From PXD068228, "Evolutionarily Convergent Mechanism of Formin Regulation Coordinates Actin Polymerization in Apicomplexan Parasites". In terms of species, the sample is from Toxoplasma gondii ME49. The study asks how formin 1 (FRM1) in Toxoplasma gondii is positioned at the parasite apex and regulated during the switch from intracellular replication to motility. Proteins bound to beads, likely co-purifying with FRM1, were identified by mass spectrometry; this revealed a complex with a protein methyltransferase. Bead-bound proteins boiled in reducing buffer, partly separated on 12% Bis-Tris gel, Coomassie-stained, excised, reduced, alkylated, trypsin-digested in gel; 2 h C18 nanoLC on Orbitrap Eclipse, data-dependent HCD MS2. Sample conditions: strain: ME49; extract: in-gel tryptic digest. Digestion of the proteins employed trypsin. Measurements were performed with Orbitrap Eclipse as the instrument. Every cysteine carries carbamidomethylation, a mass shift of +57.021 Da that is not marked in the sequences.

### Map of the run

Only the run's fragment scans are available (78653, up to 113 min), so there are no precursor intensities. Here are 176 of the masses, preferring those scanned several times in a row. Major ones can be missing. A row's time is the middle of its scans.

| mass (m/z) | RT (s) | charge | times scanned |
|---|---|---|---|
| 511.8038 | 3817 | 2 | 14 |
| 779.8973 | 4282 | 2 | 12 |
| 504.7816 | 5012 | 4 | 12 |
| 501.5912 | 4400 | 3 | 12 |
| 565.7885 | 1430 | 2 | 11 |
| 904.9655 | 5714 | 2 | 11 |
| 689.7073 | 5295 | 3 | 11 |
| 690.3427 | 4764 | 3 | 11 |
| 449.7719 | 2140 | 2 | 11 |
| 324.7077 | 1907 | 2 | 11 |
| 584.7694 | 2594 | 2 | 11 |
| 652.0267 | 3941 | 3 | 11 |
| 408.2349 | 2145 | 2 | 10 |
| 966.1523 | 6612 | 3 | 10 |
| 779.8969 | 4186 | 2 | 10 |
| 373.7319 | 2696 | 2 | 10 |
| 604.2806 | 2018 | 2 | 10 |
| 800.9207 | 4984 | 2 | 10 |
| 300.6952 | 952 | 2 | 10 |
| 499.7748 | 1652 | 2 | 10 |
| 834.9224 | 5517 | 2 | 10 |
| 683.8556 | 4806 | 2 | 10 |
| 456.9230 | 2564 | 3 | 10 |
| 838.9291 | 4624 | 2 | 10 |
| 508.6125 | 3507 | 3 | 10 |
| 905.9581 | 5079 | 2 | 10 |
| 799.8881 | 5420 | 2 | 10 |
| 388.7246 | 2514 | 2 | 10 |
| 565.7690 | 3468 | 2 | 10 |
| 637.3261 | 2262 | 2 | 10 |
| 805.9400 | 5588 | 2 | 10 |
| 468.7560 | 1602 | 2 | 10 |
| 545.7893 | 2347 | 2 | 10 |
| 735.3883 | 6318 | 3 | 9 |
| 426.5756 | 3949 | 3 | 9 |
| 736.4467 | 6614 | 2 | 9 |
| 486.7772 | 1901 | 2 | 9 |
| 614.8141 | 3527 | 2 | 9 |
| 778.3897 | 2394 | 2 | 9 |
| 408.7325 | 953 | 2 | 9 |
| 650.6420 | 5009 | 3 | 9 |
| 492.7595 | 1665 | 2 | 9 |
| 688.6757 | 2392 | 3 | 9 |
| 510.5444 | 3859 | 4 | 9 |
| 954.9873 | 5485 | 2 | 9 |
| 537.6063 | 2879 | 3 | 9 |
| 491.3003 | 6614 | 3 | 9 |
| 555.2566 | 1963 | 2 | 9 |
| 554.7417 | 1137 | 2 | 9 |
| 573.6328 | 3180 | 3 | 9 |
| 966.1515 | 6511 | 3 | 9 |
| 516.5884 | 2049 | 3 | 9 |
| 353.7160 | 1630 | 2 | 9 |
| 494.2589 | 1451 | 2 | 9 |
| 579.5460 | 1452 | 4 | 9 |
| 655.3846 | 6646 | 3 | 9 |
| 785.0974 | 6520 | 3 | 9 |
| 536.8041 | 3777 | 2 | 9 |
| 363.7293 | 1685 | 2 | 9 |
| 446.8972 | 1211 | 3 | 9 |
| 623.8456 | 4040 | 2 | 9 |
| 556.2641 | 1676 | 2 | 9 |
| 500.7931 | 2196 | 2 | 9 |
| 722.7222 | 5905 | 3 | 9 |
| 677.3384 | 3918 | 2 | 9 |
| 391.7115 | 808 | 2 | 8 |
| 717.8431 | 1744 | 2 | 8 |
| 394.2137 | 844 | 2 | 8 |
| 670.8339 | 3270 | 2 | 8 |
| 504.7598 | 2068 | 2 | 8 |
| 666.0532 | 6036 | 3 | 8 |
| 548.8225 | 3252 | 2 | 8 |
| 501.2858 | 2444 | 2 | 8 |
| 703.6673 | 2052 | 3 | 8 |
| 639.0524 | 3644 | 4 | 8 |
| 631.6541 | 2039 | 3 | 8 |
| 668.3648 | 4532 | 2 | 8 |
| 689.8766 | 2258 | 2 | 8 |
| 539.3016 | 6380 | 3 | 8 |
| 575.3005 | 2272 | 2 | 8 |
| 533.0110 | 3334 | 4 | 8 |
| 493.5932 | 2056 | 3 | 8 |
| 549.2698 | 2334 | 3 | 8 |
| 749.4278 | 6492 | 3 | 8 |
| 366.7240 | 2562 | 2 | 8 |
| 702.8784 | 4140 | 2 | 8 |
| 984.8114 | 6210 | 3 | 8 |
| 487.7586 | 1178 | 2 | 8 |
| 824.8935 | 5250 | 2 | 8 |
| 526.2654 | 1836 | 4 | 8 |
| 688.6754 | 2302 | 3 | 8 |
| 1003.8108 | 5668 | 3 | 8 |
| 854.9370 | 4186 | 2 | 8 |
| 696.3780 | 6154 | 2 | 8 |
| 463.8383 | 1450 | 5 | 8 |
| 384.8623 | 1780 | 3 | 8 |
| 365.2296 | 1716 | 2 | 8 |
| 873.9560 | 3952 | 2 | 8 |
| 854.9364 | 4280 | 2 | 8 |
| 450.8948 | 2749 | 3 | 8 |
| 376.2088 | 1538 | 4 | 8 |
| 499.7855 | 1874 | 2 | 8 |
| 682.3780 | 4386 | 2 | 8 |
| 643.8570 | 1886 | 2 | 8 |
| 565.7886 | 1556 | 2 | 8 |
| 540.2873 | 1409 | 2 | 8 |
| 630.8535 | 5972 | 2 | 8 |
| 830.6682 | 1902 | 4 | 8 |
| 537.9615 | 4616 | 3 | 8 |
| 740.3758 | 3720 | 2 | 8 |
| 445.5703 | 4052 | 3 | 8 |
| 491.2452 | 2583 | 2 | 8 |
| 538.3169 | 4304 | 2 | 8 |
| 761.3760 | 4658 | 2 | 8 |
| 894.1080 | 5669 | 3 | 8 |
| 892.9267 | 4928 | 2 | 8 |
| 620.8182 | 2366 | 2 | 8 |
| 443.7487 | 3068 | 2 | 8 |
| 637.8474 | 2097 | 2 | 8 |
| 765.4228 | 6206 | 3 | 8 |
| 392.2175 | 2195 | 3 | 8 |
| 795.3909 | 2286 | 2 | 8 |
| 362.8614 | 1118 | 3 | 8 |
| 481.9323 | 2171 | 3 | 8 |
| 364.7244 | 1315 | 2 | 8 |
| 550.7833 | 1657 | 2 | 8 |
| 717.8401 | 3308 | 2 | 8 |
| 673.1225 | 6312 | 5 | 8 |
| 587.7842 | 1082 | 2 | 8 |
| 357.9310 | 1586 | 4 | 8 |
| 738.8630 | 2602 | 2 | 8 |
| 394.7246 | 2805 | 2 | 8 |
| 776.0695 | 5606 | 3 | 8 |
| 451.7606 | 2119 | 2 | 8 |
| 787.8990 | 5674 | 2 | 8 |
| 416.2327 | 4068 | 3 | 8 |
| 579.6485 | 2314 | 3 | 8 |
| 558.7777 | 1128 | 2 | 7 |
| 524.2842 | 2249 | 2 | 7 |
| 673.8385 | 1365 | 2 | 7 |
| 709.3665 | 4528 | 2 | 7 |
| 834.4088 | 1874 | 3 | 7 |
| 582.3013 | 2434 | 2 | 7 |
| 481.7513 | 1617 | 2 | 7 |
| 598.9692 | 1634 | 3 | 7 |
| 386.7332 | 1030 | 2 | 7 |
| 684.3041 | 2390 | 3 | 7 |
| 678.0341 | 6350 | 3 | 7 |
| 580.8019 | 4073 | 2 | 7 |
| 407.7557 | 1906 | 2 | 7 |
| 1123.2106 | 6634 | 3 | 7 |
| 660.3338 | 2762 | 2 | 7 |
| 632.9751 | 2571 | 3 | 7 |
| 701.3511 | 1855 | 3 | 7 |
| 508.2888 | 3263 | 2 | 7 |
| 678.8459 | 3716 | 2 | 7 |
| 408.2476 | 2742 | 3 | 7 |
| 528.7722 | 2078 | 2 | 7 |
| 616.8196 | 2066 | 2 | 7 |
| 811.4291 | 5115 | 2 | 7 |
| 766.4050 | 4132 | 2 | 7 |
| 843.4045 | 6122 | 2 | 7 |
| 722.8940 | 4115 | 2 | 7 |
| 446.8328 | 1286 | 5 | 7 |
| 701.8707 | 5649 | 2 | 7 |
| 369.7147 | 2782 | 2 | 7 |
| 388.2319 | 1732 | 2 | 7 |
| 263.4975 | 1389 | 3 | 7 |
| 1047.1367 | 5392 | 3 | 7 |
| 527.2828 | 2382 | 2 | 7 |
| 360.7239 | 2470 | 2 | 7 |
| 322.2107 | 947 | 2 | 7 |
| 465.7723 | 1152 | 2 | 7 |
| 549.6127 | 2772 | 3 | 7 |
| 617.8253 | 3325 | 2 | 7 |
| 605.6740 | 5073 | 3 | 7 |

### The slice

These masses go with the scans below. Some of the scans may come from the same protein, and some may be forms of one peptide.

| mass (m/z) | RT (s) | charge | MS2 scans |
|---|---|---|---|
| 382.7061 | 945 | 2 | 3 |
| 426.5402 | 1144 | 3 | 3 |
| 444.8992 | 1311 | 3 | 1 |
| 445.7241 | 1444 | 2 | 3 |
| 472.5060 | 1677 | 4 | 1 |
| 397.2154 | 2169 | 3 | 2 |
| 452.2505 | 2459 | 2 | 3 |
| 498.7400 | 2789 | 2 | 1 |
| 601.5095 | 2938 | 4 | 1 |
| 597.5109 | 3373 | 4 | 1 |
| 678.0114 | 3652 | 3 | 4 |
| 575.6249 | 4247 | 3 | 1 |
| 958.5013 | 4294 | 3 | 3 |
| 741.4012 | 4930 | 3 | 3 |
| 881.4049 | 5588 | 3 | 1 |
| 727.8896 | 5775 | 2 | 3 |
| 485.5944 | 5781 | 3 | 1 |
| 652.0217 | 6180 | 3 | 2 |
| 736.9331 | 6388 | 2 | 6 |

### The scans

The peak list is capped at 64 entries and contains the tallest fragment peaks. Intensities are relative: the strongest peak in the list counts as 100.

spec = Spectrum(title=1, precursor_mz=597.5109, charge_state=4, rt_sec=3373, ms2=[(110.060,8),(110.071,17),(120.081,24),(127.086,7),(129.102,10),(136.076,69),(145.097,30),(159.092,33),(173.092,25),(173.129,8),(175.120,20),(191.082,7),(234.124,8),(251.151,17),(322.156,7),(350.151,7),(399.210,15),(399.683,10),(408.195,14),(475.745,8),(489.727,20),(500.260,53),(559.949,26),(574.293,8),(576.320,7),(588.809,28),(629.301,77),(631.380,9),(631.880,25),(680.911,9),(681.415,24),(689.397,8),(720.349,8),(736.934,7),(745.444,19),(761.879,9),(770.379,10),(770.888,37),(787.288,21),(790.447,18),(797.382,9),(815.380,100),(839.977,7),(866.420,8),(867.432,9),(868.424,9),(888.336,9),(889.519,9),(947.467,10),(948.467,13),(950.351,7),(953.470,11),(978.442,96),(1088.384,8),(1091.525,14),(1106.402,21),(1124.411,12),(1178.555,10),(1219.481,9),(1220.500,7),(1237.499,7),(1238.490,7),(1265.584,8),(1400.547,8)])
Labelled peaks:
175.120,y1 +R
399.210,y3 +SH
500.260,y4 +T
629.301,y5 +E
815.380,y6 +W
408.195,y6^2+
978.442,y7 +Y
489.727,y7^2+
1091.525,y8 +I
1178.555,y9 +S
1265.584,y10 +S
173.092,b2 +AT
399.683,y6-NH3^2+
145.097,a2
322.156,YW-CO internal
350.151,YW internal
110.071,H immonium
136.076,Y immonium
159.092,W immonium
Peptide call: ATSMDHGMQYSSIYWETSHR
Estimated probability: 99%
Source protein: Uncharacterized protein (TGME49_218940, S8G8Q0)

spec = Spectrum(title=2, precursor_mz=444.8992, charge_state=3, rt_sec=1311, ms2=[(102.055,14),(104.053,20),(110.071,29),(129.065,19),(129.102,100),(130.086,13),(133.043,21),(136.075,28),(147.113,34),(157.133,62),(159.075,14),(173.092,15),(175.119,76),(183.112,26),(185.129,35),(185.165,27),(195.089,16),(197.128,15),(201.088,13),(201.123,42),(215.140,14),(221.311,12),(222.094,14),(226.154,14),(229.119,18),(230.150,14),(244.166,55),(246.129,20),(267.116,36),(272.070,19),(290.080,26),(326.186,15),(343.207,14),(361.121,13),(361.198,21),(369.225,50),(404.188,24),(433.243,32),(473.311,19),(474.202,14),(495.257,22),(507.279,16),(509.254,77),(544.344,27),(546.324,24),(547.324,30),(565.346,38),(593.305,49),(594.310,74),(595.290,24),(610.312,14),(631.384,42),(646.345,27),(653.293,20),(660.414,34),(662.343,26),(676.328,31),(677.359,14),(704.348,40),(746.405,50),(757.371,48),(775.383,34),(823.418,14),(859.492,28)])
Labelled peaks:
147.113,y1 +K
244.166,y2 +P
473.311,y4 +TK
544.344,y5 +A
631.384,y6 +S
746.405,y7 +D
859.492,y8 +L
610.312,y11^2+ +AEC
185.129,b2 +LA
474.202,b4 +EC
129.102,y1-H2O
130.086,y1-NH3
226.154,y2-H2O
157.133,a2
361.121,AEC internal
102.055,E immonium
133.043,C(cam) immonium
Peptide call: LAECLDSATKPK
Estimated probability: 99%
Source protein: Uncharacterized protein (TGME49_274120, S8GJQ7)

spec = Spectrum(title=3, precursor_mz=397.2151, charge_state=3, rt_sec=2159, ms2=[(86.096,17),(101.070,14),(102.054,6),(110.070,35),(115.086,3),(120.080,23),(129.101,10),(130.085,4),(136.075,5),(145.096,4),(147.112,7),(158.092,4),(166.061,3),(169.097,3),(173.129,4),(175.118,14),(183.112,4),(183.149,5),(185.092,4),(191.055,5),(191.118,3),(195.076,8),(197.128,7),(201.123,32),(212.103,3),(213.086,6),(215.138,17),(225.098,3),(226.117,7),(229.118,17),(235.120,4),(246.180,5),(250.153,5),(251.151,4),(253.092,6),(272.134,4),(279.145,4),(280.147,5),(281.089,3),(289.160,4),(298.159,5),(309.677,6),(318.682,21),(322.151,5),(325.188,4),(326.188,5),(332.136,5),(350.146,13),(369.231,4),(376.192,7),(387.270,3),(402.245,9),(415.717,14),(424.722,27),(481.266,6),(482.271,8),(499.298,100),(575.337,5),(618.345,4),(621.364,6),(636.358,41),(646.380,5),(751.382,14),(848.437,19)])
Labelled peaks:
175.118,y1 +R
289.160,y2 +N
402.245,y3 +L
499.298,y4 +P
250.153,y4^2+
636.358,y5 +H
318.682,y5^2+
751.382,y6 +D
376.192,y6^2+
848.437,y7 +P
424.722,y7^2+
481.266,y8^2+ +L
229.118,b2 +VE
158.092,y1-NH3
272.134,y2-NH3
482.271,y4-NH3
415.717,y7-H2O^2+
201.123,a2
185.092,PD-CO internal
213.086,PD internal
225.098,DH-CO internal
235.120,HP internal
253.092,DH internal
325.188,PLN internal
350.146,PDH internal
86.096,L/I immonium
102.054,E immonium
110.070,H immonium
Peptide call: VELPDHPLNR
Estimated probability: 99%
Source protein: Zinc finger protein (TGME49_254650, A0A125YQM7)

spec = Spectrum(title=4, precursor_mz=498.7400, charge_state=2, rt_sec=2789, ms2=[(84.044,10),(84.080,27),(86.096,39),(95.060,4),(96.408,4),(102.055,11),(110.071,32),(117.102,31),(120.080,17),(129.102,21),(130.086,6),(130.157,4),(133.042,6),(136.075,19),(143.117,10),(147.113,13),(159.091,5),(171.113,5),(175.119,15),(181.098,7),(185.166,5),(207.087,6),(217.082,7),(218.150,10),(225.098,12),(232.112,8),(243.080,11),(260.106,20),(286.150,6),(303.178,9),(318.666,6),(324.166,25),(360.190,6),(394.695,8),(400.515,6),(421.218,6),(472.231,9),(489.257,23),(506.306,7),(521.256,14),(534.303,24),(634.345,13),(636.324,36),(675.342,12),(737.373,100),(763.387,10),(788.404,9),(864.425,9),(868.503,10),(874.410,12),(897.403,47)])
Labelled peaks:
175.119,y1 +R
303.178,y2 +Q
489.257,y3 +W
636.324,y4 +F
318.666,y4^2+
737.373,y5 +T
897.403,y6 +C
260.106,b2 +VC
286.150,y2-NH3
472.231,y3-NH3
232.112,a2
84.044,Q-NH3 immonium
120.080,F immonium
133.042,C(cam) immonium
159.091,W immonium
Peptide call: VCTFWQR
Estimated probability: 99%
Source protein: Zinc finger protein (TGME49_254650, A0A125YQM7)

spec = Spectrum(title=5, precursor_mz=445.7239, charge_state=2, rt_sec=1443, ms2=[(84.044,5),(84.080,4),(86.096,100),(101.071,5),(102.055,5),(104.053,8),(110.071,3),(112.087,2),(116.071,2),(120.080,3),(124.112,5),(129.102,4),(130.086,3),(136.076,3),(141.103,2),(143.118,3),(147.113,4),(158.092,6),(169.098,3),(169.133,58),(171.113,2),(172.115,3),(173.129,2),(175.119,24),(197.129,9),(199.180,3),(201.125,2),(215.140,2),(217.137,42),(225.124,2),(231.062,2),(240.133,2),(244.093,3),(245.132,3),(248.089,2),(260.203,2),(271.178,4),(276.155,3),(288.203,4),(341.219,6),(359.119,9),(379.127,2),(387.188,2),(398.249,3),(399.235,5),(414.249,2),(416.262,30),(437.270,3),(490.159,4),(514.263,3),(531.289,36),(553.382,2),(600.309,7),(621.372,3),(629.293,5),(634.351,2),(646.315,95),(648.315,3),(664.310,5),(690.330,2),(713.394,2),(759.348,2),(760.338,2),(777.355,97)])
Labelled peaks:
175.119,y1 +R
288.203,y2 +I
416.262,y3 +Q
531.289,y4 +D
646.315,y5 +D
777.355,y6 +M
245.132,b2 +IM
158.092,y1-NH3
271.178,y2-NH3
398.249,y3-H2O
399.235,y3-NH3
514.263,y4-NH3
629.293,y5-NH3
759.348,y6-H2O
217.137,a2
231.062,DD internal
244.093,DQ internal
359.119,DDQ internal
490.159,MDDQ internal
84.044,Q-NH3 immonium
86.096,L/I immonium
101.071,Q immonium
104.053,M immonium
112.087,R-NH3 immonium
Peptide call: IMDDQIR
Estimated probability: 99%
Source protein: Uncharacterized protein (TGME49_218940, S8G8Q0)

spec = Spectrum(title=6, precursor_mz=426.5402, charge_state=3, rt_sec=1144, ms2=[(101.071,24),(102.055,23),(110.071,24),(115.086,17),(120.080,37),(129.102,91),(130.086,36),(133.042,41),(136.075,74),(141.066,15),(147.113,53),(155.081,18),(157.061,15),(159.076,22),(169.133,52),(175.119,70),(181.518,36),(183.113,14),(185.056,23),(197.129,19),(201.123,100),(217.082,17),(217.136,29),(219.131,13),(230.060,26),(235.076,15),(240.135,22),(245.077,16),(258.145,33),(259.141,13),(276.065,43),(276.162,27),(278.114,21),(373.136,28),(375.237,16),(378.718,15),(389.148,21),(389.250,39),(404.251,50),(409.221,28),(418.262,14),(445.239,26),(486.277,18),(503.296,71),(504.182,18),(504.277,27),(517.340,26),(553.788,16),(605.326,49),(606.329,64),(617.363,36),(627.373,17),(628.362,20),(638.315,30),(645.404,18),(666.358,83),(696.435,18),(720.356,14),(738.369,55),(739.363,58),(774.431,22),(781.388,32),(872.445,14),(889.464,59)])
Labelled peaks:
147.113,y1 +K
404.251,y3 +KE
517.340,y4 +I
645.404,y5 +Q
774.431,y6 +E
889.464,y7 +D
445.239,y7^2+
276.065,b2 +CD
389.148,b3 +I
504.182,b4 +D
129.102,y1-H2O
130.086,y1-NH3
258.145,y2-H2O
627.373,y5-H2O
628.362,y5-NH3
378.718,y6-H2O^2+
872.445,y7-NH3
133.042,a1
373.136,DEQ internal
101.071,Q immonium
102.055,E immonium
Peptide call: CDIDEQIKEK
Estimated probability: 99%
Source protein: Uncharacterized protein (TGME49_218940, S8G8Q0)

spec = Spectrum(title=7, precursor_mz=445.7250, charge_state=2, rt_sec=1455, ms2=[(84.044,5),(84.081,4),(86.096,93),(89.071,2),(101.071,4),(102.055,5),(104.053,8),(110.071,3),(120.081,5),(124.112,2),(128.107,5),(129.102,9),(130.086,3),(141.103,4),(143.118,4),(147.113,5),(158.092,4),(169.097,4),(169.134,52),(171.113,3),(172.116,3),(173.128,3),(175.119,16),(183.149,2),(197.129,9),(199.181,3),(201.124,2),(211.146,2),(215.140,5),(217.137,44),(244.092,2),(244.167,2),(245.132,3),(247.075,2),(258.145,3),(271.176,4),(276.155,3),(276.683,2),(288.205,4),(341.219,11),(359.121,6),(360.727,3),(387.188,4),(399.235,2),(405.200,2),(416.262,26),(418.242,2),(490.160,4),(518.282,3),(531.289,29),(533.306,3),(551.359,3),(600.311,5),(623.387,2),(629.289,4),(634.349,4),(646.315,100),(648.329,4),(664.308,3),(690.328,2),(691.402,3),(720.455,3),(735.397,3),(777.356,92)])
The same precursor as scan 5 and at about the same time. Shared peaks include scan 5's b2, y1, y2, y3, y4, y5 and y6.
Labelled peaks:
175.119,y1 +R
288.205,y2 +I
416.262,y3 +Q
531.289,y4 +D
646.315,y5 +D
777.356,y6 +M
245.132,b2 +IM
158.092,y1-NH3
271.176,y2-NH3
399.235,y3-NH3
629.289,y5-NH3
217.137,a2
244.092,DQ internal
247.075,MD internal
359.121,DDQ internal
490.160,MDDQ internal
84.044,Q-NH3 immonium
86.096,L/I immonium
101.071,Q immonium
104.053,M immonium
Peptide call: IMDDQIR
Estimated probability: 99%
Source protein: Uncharacterized protein (TGME49_218940, S8G8Q0)

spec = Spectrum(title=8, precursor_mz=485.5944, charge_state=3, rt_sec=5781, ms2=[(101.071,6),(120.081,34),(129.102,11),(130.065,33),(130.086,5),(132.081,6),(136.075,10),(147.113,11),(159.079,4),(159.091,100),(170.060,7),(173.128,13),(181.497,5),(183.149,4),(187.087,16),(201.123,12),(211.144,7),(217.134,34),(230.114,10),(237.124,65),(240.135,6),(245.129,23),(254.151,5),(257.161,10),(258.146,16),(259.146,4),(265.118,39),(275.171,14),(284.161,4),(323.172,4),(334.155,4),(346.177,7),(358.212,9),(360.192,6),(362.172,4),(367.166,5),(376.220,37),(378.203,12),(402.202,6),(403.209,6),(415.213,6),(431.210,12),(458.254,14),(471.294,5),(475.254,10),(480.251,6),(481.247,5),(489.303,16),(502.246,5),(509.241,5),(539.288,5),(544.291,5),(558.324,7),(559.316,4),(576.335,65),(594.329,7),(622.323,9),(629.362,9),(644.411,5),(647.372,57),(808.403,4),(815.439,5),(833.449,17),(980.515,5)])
Labelled peaks:
147.113,y1 +K
275.171,y2 +Q
376.220,y3 +T
489.303,y4 +L
576.335,y5 +S
647.372,y6 +A
833.449,y7 +W
980.515,y8 +F
539.288,y9^2+ +P
265.118,b2 +TY
378.203,b3 +L
475.254,b4 +P
622.323,b5 +F
808.403,b6 +W
129.102,y1-H2O
130.086,y1-NH3
257.161,y2-H2O
258.146,y2-NH3
358.212,y3-H2O
471.294,y4-H2O
558.324,y5-H2O
629.362,y6-H2O
815.439,y7-H2O
360.192,b3-H2O
237.124,a2
594.329,a5
173.128,SL-CO internal
183.149,LP-CO internal
201.123,SL internal
211.144,LP internal
217.134,PF-CO internal
230.114,TQ internal
245.129,PF internal
334.155,FW internal
431.210,PFW internal
502.246,PFWA internal
544.291,LPFW internal
101.071,Q immonium
120.081,F immonium
136.075,Y immonium
159.091,W immonium
Peptide call: TYLPFWASLTQK
Estimated probability: 99%
Source protein: Uncharacterized protein (TGME49_218940, S8G8Q0)

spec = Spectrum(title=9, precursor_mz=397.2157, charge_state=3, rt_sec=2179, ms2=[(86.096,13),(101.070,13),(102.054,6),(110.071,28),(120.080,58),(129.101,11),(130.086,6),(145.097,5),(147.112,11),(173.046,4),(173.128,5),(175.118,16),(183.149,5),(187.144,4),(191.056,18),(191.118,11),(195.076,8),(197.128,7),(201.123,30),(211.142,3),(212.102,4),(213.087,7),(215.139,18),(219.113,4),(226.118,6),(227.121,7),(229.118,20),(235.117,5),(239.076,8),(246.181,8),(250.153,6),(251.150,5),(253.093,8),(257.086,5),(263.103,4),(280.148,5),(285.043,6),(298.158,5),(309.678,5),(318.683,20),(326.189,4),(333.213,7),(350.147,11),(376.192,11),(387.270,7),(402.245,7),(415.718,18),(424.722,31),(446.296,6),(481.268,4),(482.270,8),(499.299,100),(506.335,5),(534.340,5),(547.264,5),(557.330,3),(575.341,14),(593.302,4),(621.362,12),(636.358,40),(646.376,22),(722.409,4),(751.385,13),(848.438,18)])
The same precursor as scan 3 and at about the same time. Recurring here: that scan's y4^2+, y5, y5^2+, y6, y6^2+, y7, y7^2+ and y8^2+.
Labelled peaks:
175.118,y1 +R
402.245,y3 +LN
499.299,y4 +P
250.153,y4^2+
636.358,y5 +H
318.683,y5^2+
751.385,y6 +D
376.192,y6^2+
848.438,y7 +P
424.722,y7^2+
481.268,y8^2+ +L
229.118,b2 +VE
482.270,y4-NH3
415.718,y7-H2O^2+
201.123,a2
183.149,LP-CO internal
211.142,LP internal
213.087,PD internal
235.117,HP internal
253.093,DH internal
350.147,PDH internal
86.096,L/I immonium
102.054,E immonium
110.071,H immonium
Peptide call: VELPDHPLNR
Estimated probability: 99%
Source protein: Zinc finger protein (TGME49_254650, A0A125YQM7)

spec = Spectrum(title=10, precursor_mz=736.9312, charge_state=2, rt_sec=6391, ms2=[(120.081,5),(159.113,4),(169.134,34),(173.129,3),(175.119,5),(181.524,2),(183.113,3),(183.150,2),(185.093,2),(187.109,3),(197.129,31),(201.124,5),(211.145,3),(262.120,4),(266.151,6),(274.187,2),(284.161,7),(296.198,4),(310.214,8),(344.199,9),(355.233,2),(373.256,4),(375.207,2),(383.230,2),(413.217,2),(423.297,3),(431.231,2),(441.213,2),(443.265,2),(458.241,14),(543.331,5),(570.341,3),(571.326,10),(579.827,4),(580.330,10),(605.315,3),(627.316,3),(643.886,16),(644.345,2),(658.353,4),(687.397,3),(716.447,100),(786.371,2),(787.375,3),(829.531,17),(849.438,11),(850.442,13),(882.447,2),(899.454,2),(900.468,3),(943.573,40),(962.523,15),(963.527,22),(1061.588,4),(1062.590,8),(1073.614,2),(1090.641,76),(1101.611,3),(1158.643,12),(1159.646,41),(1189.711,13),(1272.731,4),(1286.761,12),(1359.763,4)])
Labelled peaks:
175.119,y1 +R
274.187,y2 +V
373.256,y3 +V
716.447,y6 +PFV
829.531,y7 +I
943.573,y8 +N
1090.641,y9 +F
1189.711,y10 +V
1286.761,y11 +P
643.886,y11^2+
687.397,y12^2+ +S
187.109,b2 +VS
284.161,b3 +P
383.230,b4 +V
644.345,b6 +FN
1073.614,y9-NH3
266.151,b3-H2O
627.316,b6-NH3
159.113,a2
355.233,a4
169.134,PV-CO internal
183.150,IP-CO internal
185.093,SP internal
197.129,PV internal
211.145,IP internal
262.120,FN internal
344.199,PVF internal
431.231,SPVF internal
443.265,PFVV internal
458.241,PVFN internal
571.326,PVFNI internal
120.081,F immonium
Peptide call: VSPVFNIPFVVVR
Estimated probability: 90%
Source protein: Uncharacterized protein (TGME49_274120, S8GJQ7)

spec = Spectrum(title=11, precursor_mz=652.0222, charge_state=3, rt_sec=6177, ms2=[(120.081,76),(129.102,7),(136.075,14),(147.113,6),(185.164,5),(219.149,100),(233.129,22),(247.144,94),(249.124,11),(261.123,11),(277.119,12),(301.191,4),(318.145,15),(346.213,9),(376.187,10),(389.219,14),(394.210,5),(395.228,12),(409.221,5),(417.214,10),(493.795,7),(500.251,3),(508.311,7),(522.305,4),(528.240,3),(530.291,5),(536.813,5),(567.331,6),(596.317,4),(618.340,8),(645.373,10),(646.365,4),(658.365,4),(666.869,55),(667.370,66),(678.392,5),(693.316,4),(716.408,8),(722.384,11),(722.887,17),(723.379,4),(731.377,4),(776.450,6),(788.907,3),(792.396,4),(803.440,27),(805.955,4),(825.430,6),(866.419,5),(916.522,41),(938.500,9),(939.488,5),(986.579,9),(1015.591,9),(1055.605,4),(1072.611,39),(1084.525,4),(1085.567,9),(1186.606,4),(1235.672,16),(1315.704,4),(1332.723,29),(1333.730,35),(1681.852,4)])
Labelled peaks:
147.113,y1 +K
395.228,y3 +FT
508.311,y4 +I
645.373,y5 +H
716.408,y6 +A
803.440,y7 +S
916.522,y8 +L
1015.591,y9 +V
1072.611,y10 +G
536.813,y10^2+
1235.672,y11 +Y
618.340,y11^2+
1332.723,y12 +P
666.869,y12^2+
247.144,b2 +VF
346.213,b3 +V
129.102,y1-H2O
1315.704,y12-NH3
722.384,y13-H2O^2+
219.149,a2
233.129,PY-CO internal
249.124,FT internal
261.123,PY internal
277.119,FE internal
318.145,PYG internal
376.187,VFE internal
394.210,FVF internal
409.221,LSAH internal
417.214,PYGV internal
120.081,F immonium
136.075,Y immonium
667.370,y12^2+ isotope
722.887,y13-H2O^2+ isotope
1333.730,y12 isotope
Peptide call: VFVFEPYGVLSAHIFTK
Estimated probability: 99%
Source protein: Uncharacterized protein (TGME49_274120, S8GJQ7)

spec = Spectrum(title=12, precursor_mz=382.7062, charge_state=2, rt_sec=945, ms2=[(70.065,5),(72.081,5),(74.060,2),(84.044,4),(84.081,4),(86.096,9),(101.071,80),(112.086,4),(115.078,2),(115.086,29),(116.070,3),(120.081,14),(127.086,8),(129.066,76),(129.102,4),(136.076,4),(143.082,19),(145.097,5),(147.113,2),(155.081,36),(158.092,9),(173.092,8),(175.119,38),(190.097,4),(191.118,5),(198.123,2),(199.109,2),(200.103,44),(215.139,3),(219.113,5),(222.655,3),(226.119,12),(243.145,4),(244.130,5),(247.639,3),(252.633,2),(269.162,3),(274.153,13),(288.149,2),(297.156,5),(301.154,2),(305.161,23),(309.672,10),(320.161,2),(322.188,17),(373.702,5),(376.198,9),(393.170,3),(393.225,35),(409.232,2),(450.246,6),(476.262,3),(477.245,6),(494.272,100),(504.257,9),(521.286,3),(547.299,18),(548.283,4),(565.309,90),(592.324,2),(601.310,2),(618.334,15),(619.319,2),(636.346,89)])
Labelled peaks:
175.119,y1 +R
322.188,y2 +F
393.225,y3 +A
494.272,y4 +T
247.639,y4^2+
565.309,y5 +A
636.346,y6 +A
129.066,b2 +GA
200.103,b3 +A
158.092,y1-NH3
305.161,y2-NH3
376.198,y3-NH3
476.262,y4-H2O
477.245,y4-NH3
547.299,y5-H2O
548.283,y5-NH3
274.153,y5-H2O^2+
618.334,y6-H2O
619.319,y6-NH3
309.672,y6-H2O^2+
101.071,a2
373.702,p-H2O^2+
115.086,AA-CO internal
143.082,AA internal
145.097,AT-CO internal
155.081,AT-H2O internal
173.092,AT internal
191.118,AF-CO internal
219.113,AF internal
226.119,AAT-H2O internal
244.130,AAT internal
320.161,TAF internal
74.060,T immonium
112.086,R-NH3 immonium
120.081,F immonium
Peptide call: GAAATAFR
Estimated probability: 99%
Source protein: Uncharacterized protein (TGME49_218940, S8G8Q0)

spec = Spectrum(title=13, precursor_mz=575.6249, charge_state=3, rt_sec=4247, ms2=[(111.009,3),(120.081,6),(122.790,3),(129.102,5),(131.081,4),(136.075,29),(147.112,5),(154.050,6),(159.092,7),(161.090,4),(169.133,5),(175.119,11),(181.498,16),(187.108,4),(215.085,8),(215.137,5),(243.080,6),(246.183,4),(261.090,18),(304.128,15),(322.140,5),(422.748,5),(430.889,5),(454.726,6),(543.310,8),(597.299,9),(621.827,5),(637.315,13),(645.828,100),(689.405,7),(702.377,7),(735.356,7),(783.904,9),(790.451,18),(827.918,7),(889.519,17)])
Labelled peaks:
175.119,y1 +R
454.726,y7^2+
597.299,y10^2+ +GLD
645.828,y11^2+ +P
783.904,y13^2+ +YI
322.140,b3 +ASY
702.377,b7
637.315,y11-NH3^2+
304.128,b3-H2O
131.081,a2
120.081,F immonium
136.075,Y immonium
Peptide call: ASYIPGLDRFEATER
Estimated probability: 99%
Source protein: Uncharacterized protein (TGME49_274120, S8GJQ7)

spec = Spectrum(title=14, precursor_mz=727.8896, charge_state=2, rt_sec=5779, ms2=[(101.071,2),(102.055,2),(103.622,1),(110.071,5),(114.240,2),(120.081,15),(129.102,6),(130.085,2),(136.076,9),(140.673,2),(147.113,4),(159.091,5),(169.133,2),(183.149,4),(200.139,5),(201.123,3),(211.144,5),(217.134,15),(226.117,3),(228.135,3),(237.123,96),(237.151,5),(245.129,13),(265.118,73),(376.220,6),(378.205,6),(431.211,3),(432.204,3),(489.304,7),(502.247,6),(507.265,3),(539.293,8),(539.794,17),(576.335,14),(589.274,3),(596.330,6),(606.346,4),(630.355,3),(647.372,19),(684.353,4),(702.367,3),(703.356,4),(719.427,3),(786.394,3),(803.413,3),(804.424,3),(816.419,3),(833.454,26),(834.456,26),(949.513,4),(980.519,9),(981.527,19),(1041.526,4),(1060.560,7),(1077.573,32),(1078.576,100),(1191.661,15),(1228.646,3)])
The same neutral mass as scan 8, in a different charge state and at about the same time. Shared peaks include scan 8's y1, y3, y4, y5, y6, y7, y8 and y9^2+.
Labelled peaks:
147.113,y1 +K
376.220,y3 +TQ
489.304,y4 +L
576.335,y5 +S
647.372,y6 +A
833.454,y7 +W
980.519,y8 +F
1077.573,y9 +P
539.293,y9^2+
265.118,b2 +TY
378.205,b3 +L
129.102,y1-H2O
130.085,y1-NH3
816.419,y7-NH3
237.123,a2
183.149,LP-CO internal
201.123,SL internal
211.144,LP internal
217.134,PF-CO internal
245.129,PF internal
431.211,PFW internal
502.247,PFWA internal
589.274,PFWAS internal
101.071,Q immonium
120.081,F immonium
136.076,Y immonium
159.091,W immonium
834.456,y7 isotope
Peptide call: TYLPFWASLTQK
Estimated probability: 99%
Source protein: Uncharacterized protein (TGME49_218940, S8G8Q0)

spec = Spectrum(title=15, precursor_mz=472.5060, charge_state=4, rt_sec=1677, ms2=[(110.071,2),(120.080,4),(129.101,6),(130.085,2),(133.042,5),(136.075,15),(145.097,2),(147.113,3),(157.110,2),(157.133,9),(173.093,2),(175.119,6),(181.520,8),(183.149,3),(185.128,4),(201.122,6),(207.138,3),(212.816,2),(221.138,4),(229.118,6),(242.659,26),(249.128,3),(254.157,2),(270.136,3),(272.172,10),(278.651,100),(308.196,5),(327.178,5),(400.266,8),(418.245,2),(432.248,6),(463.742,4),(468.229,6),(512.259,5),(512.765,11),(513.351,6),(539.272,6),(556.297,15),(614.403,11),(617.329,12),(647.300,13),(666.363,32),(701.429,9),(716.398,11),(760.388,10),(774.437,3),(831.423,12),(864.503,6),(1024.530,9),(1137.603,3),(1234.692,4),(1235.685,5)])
Labelled peaks:
175.119,y1 +R
272.172,y2 +P
400.266,y3 +K
513.351,y4 +L
614.403,y5 +T
701.429,y6 +S
864.503,y7 +Y
1024.530,y8 +C
512.765,y8^2+
1137.603,y9 +L
666.363,y11^2+ +PP
157.110,b2^2+ +RR
221.138,b3^2+ +Q
556.297,b4 +D
278.651,b4^2+
327.178,b5^2+ +P
432.248,b7^2+ +PL
512.259,b8^2+ +C
539.272,b4-NH3
270.136,b4-NH3^2+
308.196,PPL internal
468.229,PPLC internal
133.042,C(cam) immonium
136.075,Y immonium
Peptide call: RRQDPPLCYSTLKPR
Estimated probability: 99%
Source protein: Uncharacterized protein (TGME49_274120, S8GJQ7)

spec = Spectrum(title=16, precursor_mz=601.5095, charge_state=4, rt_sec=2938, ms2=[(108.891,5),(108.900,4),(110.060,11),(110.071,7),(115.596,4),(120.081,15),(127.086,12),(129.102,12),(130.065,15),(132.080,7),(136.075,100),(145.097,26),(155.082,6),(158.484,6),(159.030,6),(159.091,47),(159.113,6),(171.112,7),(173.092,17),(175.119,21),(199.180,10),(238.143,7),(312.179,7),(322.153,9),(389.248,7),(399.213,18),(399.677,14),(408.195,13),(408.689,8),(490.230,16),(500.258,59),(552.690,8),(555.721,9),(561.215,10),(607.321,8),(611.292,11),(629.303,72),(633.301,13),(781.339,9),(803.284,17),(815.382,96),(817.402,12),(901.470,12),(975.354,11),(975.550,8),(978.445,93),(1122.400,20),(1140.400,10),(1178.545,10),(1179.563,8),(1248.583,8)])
Against scan 1, this peptide measures about 15.99 Da heavier. Recurring here: scan 1's b2, y1, y3, y4, y5, y6, y6^2+ and y7.
Labelled peaks:
175.119,y1 +R
312.179,y2 +H
399.213,y3 +S
500.258,y4 +T
629.303,y5 +E
815.382,y6 +W
408.195,y6^2+
978.445,y7 +Y
633.301,y10^2+ +SSI
173.092,b2 +AT
611.292,y5-H2O
399.677,y6-NH3^2+
155.082,b2-H2O
145.097,a2
110.071,H immonium
136.075,Y immonium
159.091,W immonium
Peptide call: ATSMDHGM[Oxidation]QYSSIYWETSHR
Estimated probability: 50%
Alternative assignments: ATSM[Oxidation]DHGMQYSSIYWETSHR (confidence 50%)
Source protein: Uncharacterized protein (TGME49_218940, S8G8Q0)

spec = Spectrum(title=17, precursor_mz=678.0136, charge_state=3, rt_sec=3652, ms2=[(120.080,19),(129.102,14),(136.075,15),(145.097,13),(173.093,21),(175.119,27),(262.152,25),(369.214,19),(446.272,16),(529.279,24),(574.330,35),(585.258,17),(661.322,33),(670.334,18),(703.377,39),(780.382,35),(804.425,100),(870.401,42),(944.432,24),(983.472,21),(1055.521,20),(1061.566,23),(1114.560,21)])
Labelled peaks:
175.119,y1 +R
262.152,y2 +S
446.272,y4 +AI
574.330,y5 +Q
703.377,y6 +E
804.425,y7 +T
1061.566,y10 +SGI
173.093,b2 +TA
369.214,b4-H2O
670.334,b7-H2O
145.097,a2
Peptide call: TATIATEPADSGITEQAISR
Estimated probability: 90%
Source protein: Uncharacterized protein (TGME49_274120, S8GJQ7)

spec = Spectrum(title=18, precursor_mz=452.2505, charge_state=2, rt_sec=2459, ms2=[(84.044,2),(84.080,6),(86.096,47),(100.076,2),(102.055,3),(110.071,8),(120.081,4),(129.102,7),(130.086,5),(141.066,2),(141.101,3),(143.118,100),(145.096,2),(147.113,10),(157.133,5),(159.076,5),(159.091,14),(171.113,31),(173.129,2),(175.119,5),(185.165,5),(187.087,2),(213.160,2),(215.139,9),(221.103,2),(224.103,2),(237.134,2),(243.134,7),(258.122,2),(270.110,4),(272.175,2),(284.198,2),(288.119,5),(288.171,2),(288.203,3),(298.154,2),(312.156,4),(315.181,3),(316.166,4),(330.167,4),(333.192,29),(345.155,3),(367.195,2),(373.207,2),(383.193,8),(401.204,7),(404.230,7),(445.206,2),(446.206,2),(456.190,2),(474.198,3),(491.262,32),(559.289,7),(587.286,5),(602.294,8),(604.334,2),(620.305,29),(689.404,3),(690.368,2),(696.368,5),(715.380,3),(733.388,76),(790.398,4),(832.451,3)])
Labelled peaks:
147.113,y1 +K
333.192,y2 +W
404.230,y3 +A
491.262,y4 +S
620.305,y5 +E
733.388,y6 +L
367.195,y6^2+
832.451,y7 +V
171.113,b2 +AV
284.198,b3 +L
129.102,y1-H2O
130.086,y1-NH3
315.181,y2-H2O
316.166,y2-NH3
602.294,y5-H2O
715.380,y6-H2O
143.118,a2
141.066,SA-H2O internal
159.076,SA internal
185.165,VL-CO internal
213.160,VL internal
215.139,LE-CO internal
243.134,LE internal
258.122,AW internal
270.110,ESA-H2O internal
288.119,ESA internal
312.156,LES-H2O internal
330.167,LES internal
345.155,SAW internal
401.204,LESA internal
474.198,ESAW internal
84.044,E-H2O immonium
84.080,K-NH3 immonium
86.096,L/I immonium
102.055,E immonium
159.091,W immonium
Peptide call: AVLESAWK
Estimated probability: 99%
Source protein: Uncharacterized protein (TGME49_218940, S8G8Q0)

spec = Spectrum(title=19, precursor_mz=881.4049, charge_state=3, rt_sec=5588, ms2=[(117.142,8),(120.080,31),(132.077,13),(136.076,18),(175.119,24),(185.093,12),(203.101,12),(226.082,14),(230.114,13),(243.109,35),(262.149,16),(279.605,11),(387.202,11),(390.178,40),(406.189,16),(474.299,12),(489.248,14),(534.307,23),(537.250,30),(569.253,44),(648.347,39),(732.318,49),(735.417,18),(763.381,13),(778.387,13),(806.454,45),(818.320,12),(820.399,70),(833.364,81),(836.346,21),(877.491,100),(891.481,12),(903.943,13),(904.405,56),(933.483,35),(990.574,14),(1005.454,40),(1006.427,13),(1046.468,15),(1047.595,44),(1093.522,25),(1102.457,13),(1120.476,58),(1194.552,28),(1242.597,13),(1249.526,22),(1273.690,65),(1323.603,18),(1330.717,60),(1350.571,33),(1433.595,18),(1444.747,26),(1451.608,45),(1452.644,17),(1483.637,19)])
Labelled peaks:
175.119,y1 +R
534.307,y4 +PYV
648.347,y5 +N
763.381,y6 +D
820.399,y7 +G
933.483,y8 +L
1093.522,y9 +C
1194.552,y10 +T
1323.603,y11 +E
1483.637,y12 +C
903.943,y15^2+ +PIL
230.114,b2 +TQ
836.346,b7
1046.468,b9 +PI
818.320,b7-H2O
120.080,F immonium
136.076,Y immonium
Peptide call: TQEQSDFPILCETCLGDNPYVR
Estimated probability: 99%
Source protein: Zinc finger protein (TGME49_254650, A0A125YQM7)
Looks chimeric with: NQFFLQLNSVTTEDTATYYCAR [z=3] - b2 243.109, b3 390.178, y3 406.189, b4 537.250, y4 569.253, y5 732.318, b6 778.387, y6 833.364, b7 891.481, y7 904.405, y8 1005.454, y9 1120.476, y10 1249.526, y11 1350.571, y12 1451.608

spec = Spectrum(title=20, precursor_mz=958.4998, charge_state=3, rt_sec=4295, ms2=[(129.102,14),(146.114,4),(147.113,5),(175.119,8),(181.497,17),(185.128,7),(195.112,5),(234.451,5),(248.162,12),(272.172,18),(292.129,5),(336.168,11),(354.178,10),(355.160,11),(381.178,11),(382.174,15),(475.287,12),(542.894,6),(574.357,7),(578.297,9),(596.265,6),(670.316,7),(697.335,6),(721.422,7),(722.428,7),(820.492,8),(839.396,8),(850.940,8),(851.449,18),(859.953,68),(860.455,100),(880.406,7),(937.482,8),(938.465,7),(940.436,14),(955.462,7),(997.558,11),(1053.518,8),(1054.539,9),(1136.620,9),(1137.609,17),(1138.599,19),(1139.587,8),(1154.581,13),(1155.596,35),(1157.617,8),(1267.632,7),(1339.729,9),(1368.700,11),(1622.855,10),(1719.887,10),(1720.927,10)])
Labelled peaks:
147.113,y1 +K
248.162,y2 +T
475.287,y5 +GGL
574.357,y6 +V
721.422,y7 +F
820.492,y8 +V
1136.620,y11 +NTT
859.953,y17^2+
185.128,b2 +LA
1054.539,b11
1155.596,b12 +T
578.297,b12^2+
129.102,y1-H2O
850.940,y17-H2O^2+
851.449,y17-NH3^2+
937.482,b10-H2O
938.465,b10-NH3
1137.609,b12-H2O
1719.887,b18-H2O
381.178,PPAD internal
860.455,y17^2+ isotope
Peptide call: LAASKPNADSVTPPADTTNTTVFVGGLTK
Estimated probability: 90%
Source protein: Zinc finger protein (TGME49_254650, A0A125YQM7)

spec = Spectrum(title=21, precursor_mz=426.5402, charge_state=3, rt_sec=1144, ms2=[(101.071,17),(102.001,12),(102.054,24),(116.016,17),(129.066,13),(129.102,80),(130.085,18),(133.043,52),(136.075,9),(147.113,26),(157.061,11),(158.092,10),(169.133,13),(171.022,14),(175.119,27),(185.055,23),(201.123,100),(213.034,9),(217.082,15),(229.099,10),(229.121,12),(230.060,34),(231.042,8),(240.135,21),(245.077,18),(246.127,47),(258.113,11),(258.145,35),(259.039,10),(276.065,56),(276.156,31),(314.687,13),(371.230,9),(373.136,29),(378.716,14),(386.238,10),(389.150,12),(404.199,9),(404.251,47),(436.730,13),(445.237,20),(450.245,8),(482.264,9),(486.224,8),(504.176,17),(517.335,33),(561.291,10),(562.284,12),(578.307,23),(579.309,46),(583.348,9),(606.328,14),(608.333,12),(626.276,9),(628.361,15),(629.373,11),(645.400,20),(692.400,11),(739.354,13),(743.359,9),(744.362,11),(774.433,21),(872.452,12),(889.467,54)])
The same precursor as scan 6 and at about the same time. The peaks in common include scan 6's b4, y1, y3, y4, y5, y6, y7 and y7^2+.
Labelled peaks:
147.113,y1 +K
276.156,y2 +E
404.251,y3 +K
517.335,y4 +I
645.400,y5 +Q
774.433,y6 +E
889.467,y7 +D
445.237,y7^2+
276.065,b2 +CD
389.150,b3 +I
504.176,b4 +D
129.102,y1-H2O
130.085,y1-NH3
258.145,y2-H2O
386.238,y3-H2O
628.361,y5-NH3
314.687,y5-NH3^2+
378.716,y6-H2O^2+
133.043,a1
371.230,IKE internal
373.136,DEQ internal
101.071,Q immonium
102.054,E immonium
Peptide call: CDIDEQIKEK
Estimated probability: 99%
Source protein: Uncharacterized protein (TGME49_218940, S8G8Q0)

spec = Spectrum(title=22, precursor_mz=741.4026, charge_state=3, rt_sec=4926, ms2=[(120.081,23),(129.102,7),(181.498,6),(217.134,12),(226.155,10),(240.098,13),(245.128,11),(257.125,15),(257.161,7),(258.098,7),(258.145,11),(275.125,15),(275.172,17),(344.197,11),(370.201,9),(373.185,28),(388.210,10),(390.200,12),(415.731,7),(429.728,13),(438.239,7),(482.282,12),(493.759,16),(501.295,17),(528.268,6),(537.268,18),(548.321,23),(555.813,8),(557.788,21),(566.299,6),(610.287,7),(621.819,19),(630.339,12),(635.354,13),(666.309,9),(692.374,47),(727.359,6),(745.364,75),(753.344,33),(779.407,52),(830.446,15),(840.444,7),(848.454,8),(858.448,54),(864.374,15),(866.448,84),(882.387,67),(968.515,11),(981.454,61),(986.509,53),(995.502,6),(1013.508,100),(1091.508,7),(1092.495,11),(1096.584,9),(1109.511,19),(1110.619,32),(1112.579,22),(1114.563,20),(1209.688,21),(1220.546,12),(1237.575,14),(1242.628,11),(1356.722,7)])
Labelled peaks:
548.321,y4
635.354,y5 +S
692.374,y6 +G
779.407,y7 +S
866.448,y8 +S
1013.508,y9 +F
1112.579,y10 +V
482.282,b9^2+
1110.619,b10 +F
555.813,b10^2+
1209.688,b11 +V
995.502,y9-H2O
1242.628,y11-NH3
621.819,y11-NH3^2+
344.197,PFV internal
528.268,PVTTE internal
120.081,F immonium
Peptide call: LPKPVTTEPFVFSSGSPYIR
Estimated probability: 90%
Source protein: Uncharacterized protein (TGME49_218940, S8G8Q0)
Looks chimeric with: HHLIEDLQQQVESEFDQK [z=3] - b2 275.125, y2 275.172, b3 388.210, y3 390.200, b4 501.295, y4 537.268, b5 630.339, y5 666.309, b6 745.364, y6 753.344, b7 858.448, y7 882.387, y8 981.454, b8 986.509, y9 1109.511, b9 1114.563, y10 1237.575

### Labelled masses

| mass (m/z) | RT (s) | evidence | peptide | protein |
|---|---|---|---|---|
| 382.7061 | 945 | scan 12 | GAAATAFR | Uncharacterized protein (S8G8Q0) |
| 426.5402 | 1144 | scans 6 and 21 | CDIDEQIKEK | Uncharacterized protein (S8G8Q0) |
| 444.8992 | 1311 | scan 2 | LAECLDSATKPK | Uncharacterized protein (S8GJQ7) |
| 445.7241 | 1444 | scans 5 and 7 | IMDDQIR | Uncharacterized protein (S8G8Q0) |
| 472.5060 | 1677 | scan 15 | RRQDPPLCYSTLKPR | Uncharacterized protein (S8GJQ7) |
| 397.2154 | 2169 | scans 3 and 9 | VELPDHPLNR | Zinc finger protein (A0A125YQM7) |
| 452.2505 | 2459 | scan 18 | AVLESAWK | Uncharacterized protein (S8G8Q0) |
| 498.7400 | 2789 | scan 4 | VCTFWQR | Zinc finger protein (A0A125YQM7) |
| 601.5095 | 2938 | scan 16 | ATSMDHGM[Oxidation]QYSSIYWETSHR (site uncertain) | Uncharacterized protein (S8G8Q0) |
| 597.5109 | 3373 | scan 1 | ATSMDHGMQYSSIYWETSHR | Uncharacterized protein (S8G8Q0) |
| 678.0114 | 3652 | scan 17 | TATIATEPADSGITEQAISR | Uncharacterized protein (S8GJQ7) |
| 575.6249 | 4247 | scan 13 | ASYIPGLDRFEATER | Uncharacterized protein (S8GJQ7) |
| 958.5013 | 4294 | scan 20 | LAASKPNADSVTPPADTTNTTVFVGGLTK | Zinc finger protein (A0A125YQM7) |
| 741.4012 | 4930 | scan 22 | LPKPVTTEPFVFSSGSPYIR | Uncharacterized protein (S8G8Q0) |
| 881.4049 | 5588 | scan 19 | TQEQSDFPILCETCLGDNPYVR | Zinc finger protein (A0A125YQM7) |
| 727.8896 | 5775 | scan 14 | TYLPFWASLTQK | Uncharacterized protein (S8G8Q0) |
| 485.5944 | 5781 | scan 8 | TYLPFWASLTQK | Uncharacterized protein (S8G8Q0) |
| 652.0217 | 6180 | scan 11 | VFVFEPYGVLSAHIFTK | Uncharacterized protein (S8GJQ7) |
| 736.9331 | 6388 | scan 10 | VSPVFNIPFVVVR | Uncharacterized protein (S8GJQ7) |

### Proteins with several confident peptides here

- Scans 1, 5, 6, 7, 8, 12, 14, 16, 18, 21 and 22: 7 peptides of Uncharacterized protein (TGME49_218940, S8G8Q0). These scans cover residues 162-193, 198-204, 209-228 and 275-300 of its 325 residues.
- Scans 2, 10, 11, 13, 15 and 17: 6 peptides of Uncharacterized protein (TGME49_274120, S8GJQ7). These scans cover residues 265-277, 281-295, 358-369, 419-435, 468-482 and 653-672 of its 674 residues.
- Scans 3, 4, 9, 19 and 20: 4 peptides of Zinc finger protein (TGME49_254650, A0A125YQM7). These scans cover residues 19-40, 111-120, 163-169 and 214-242 of its 400 residues.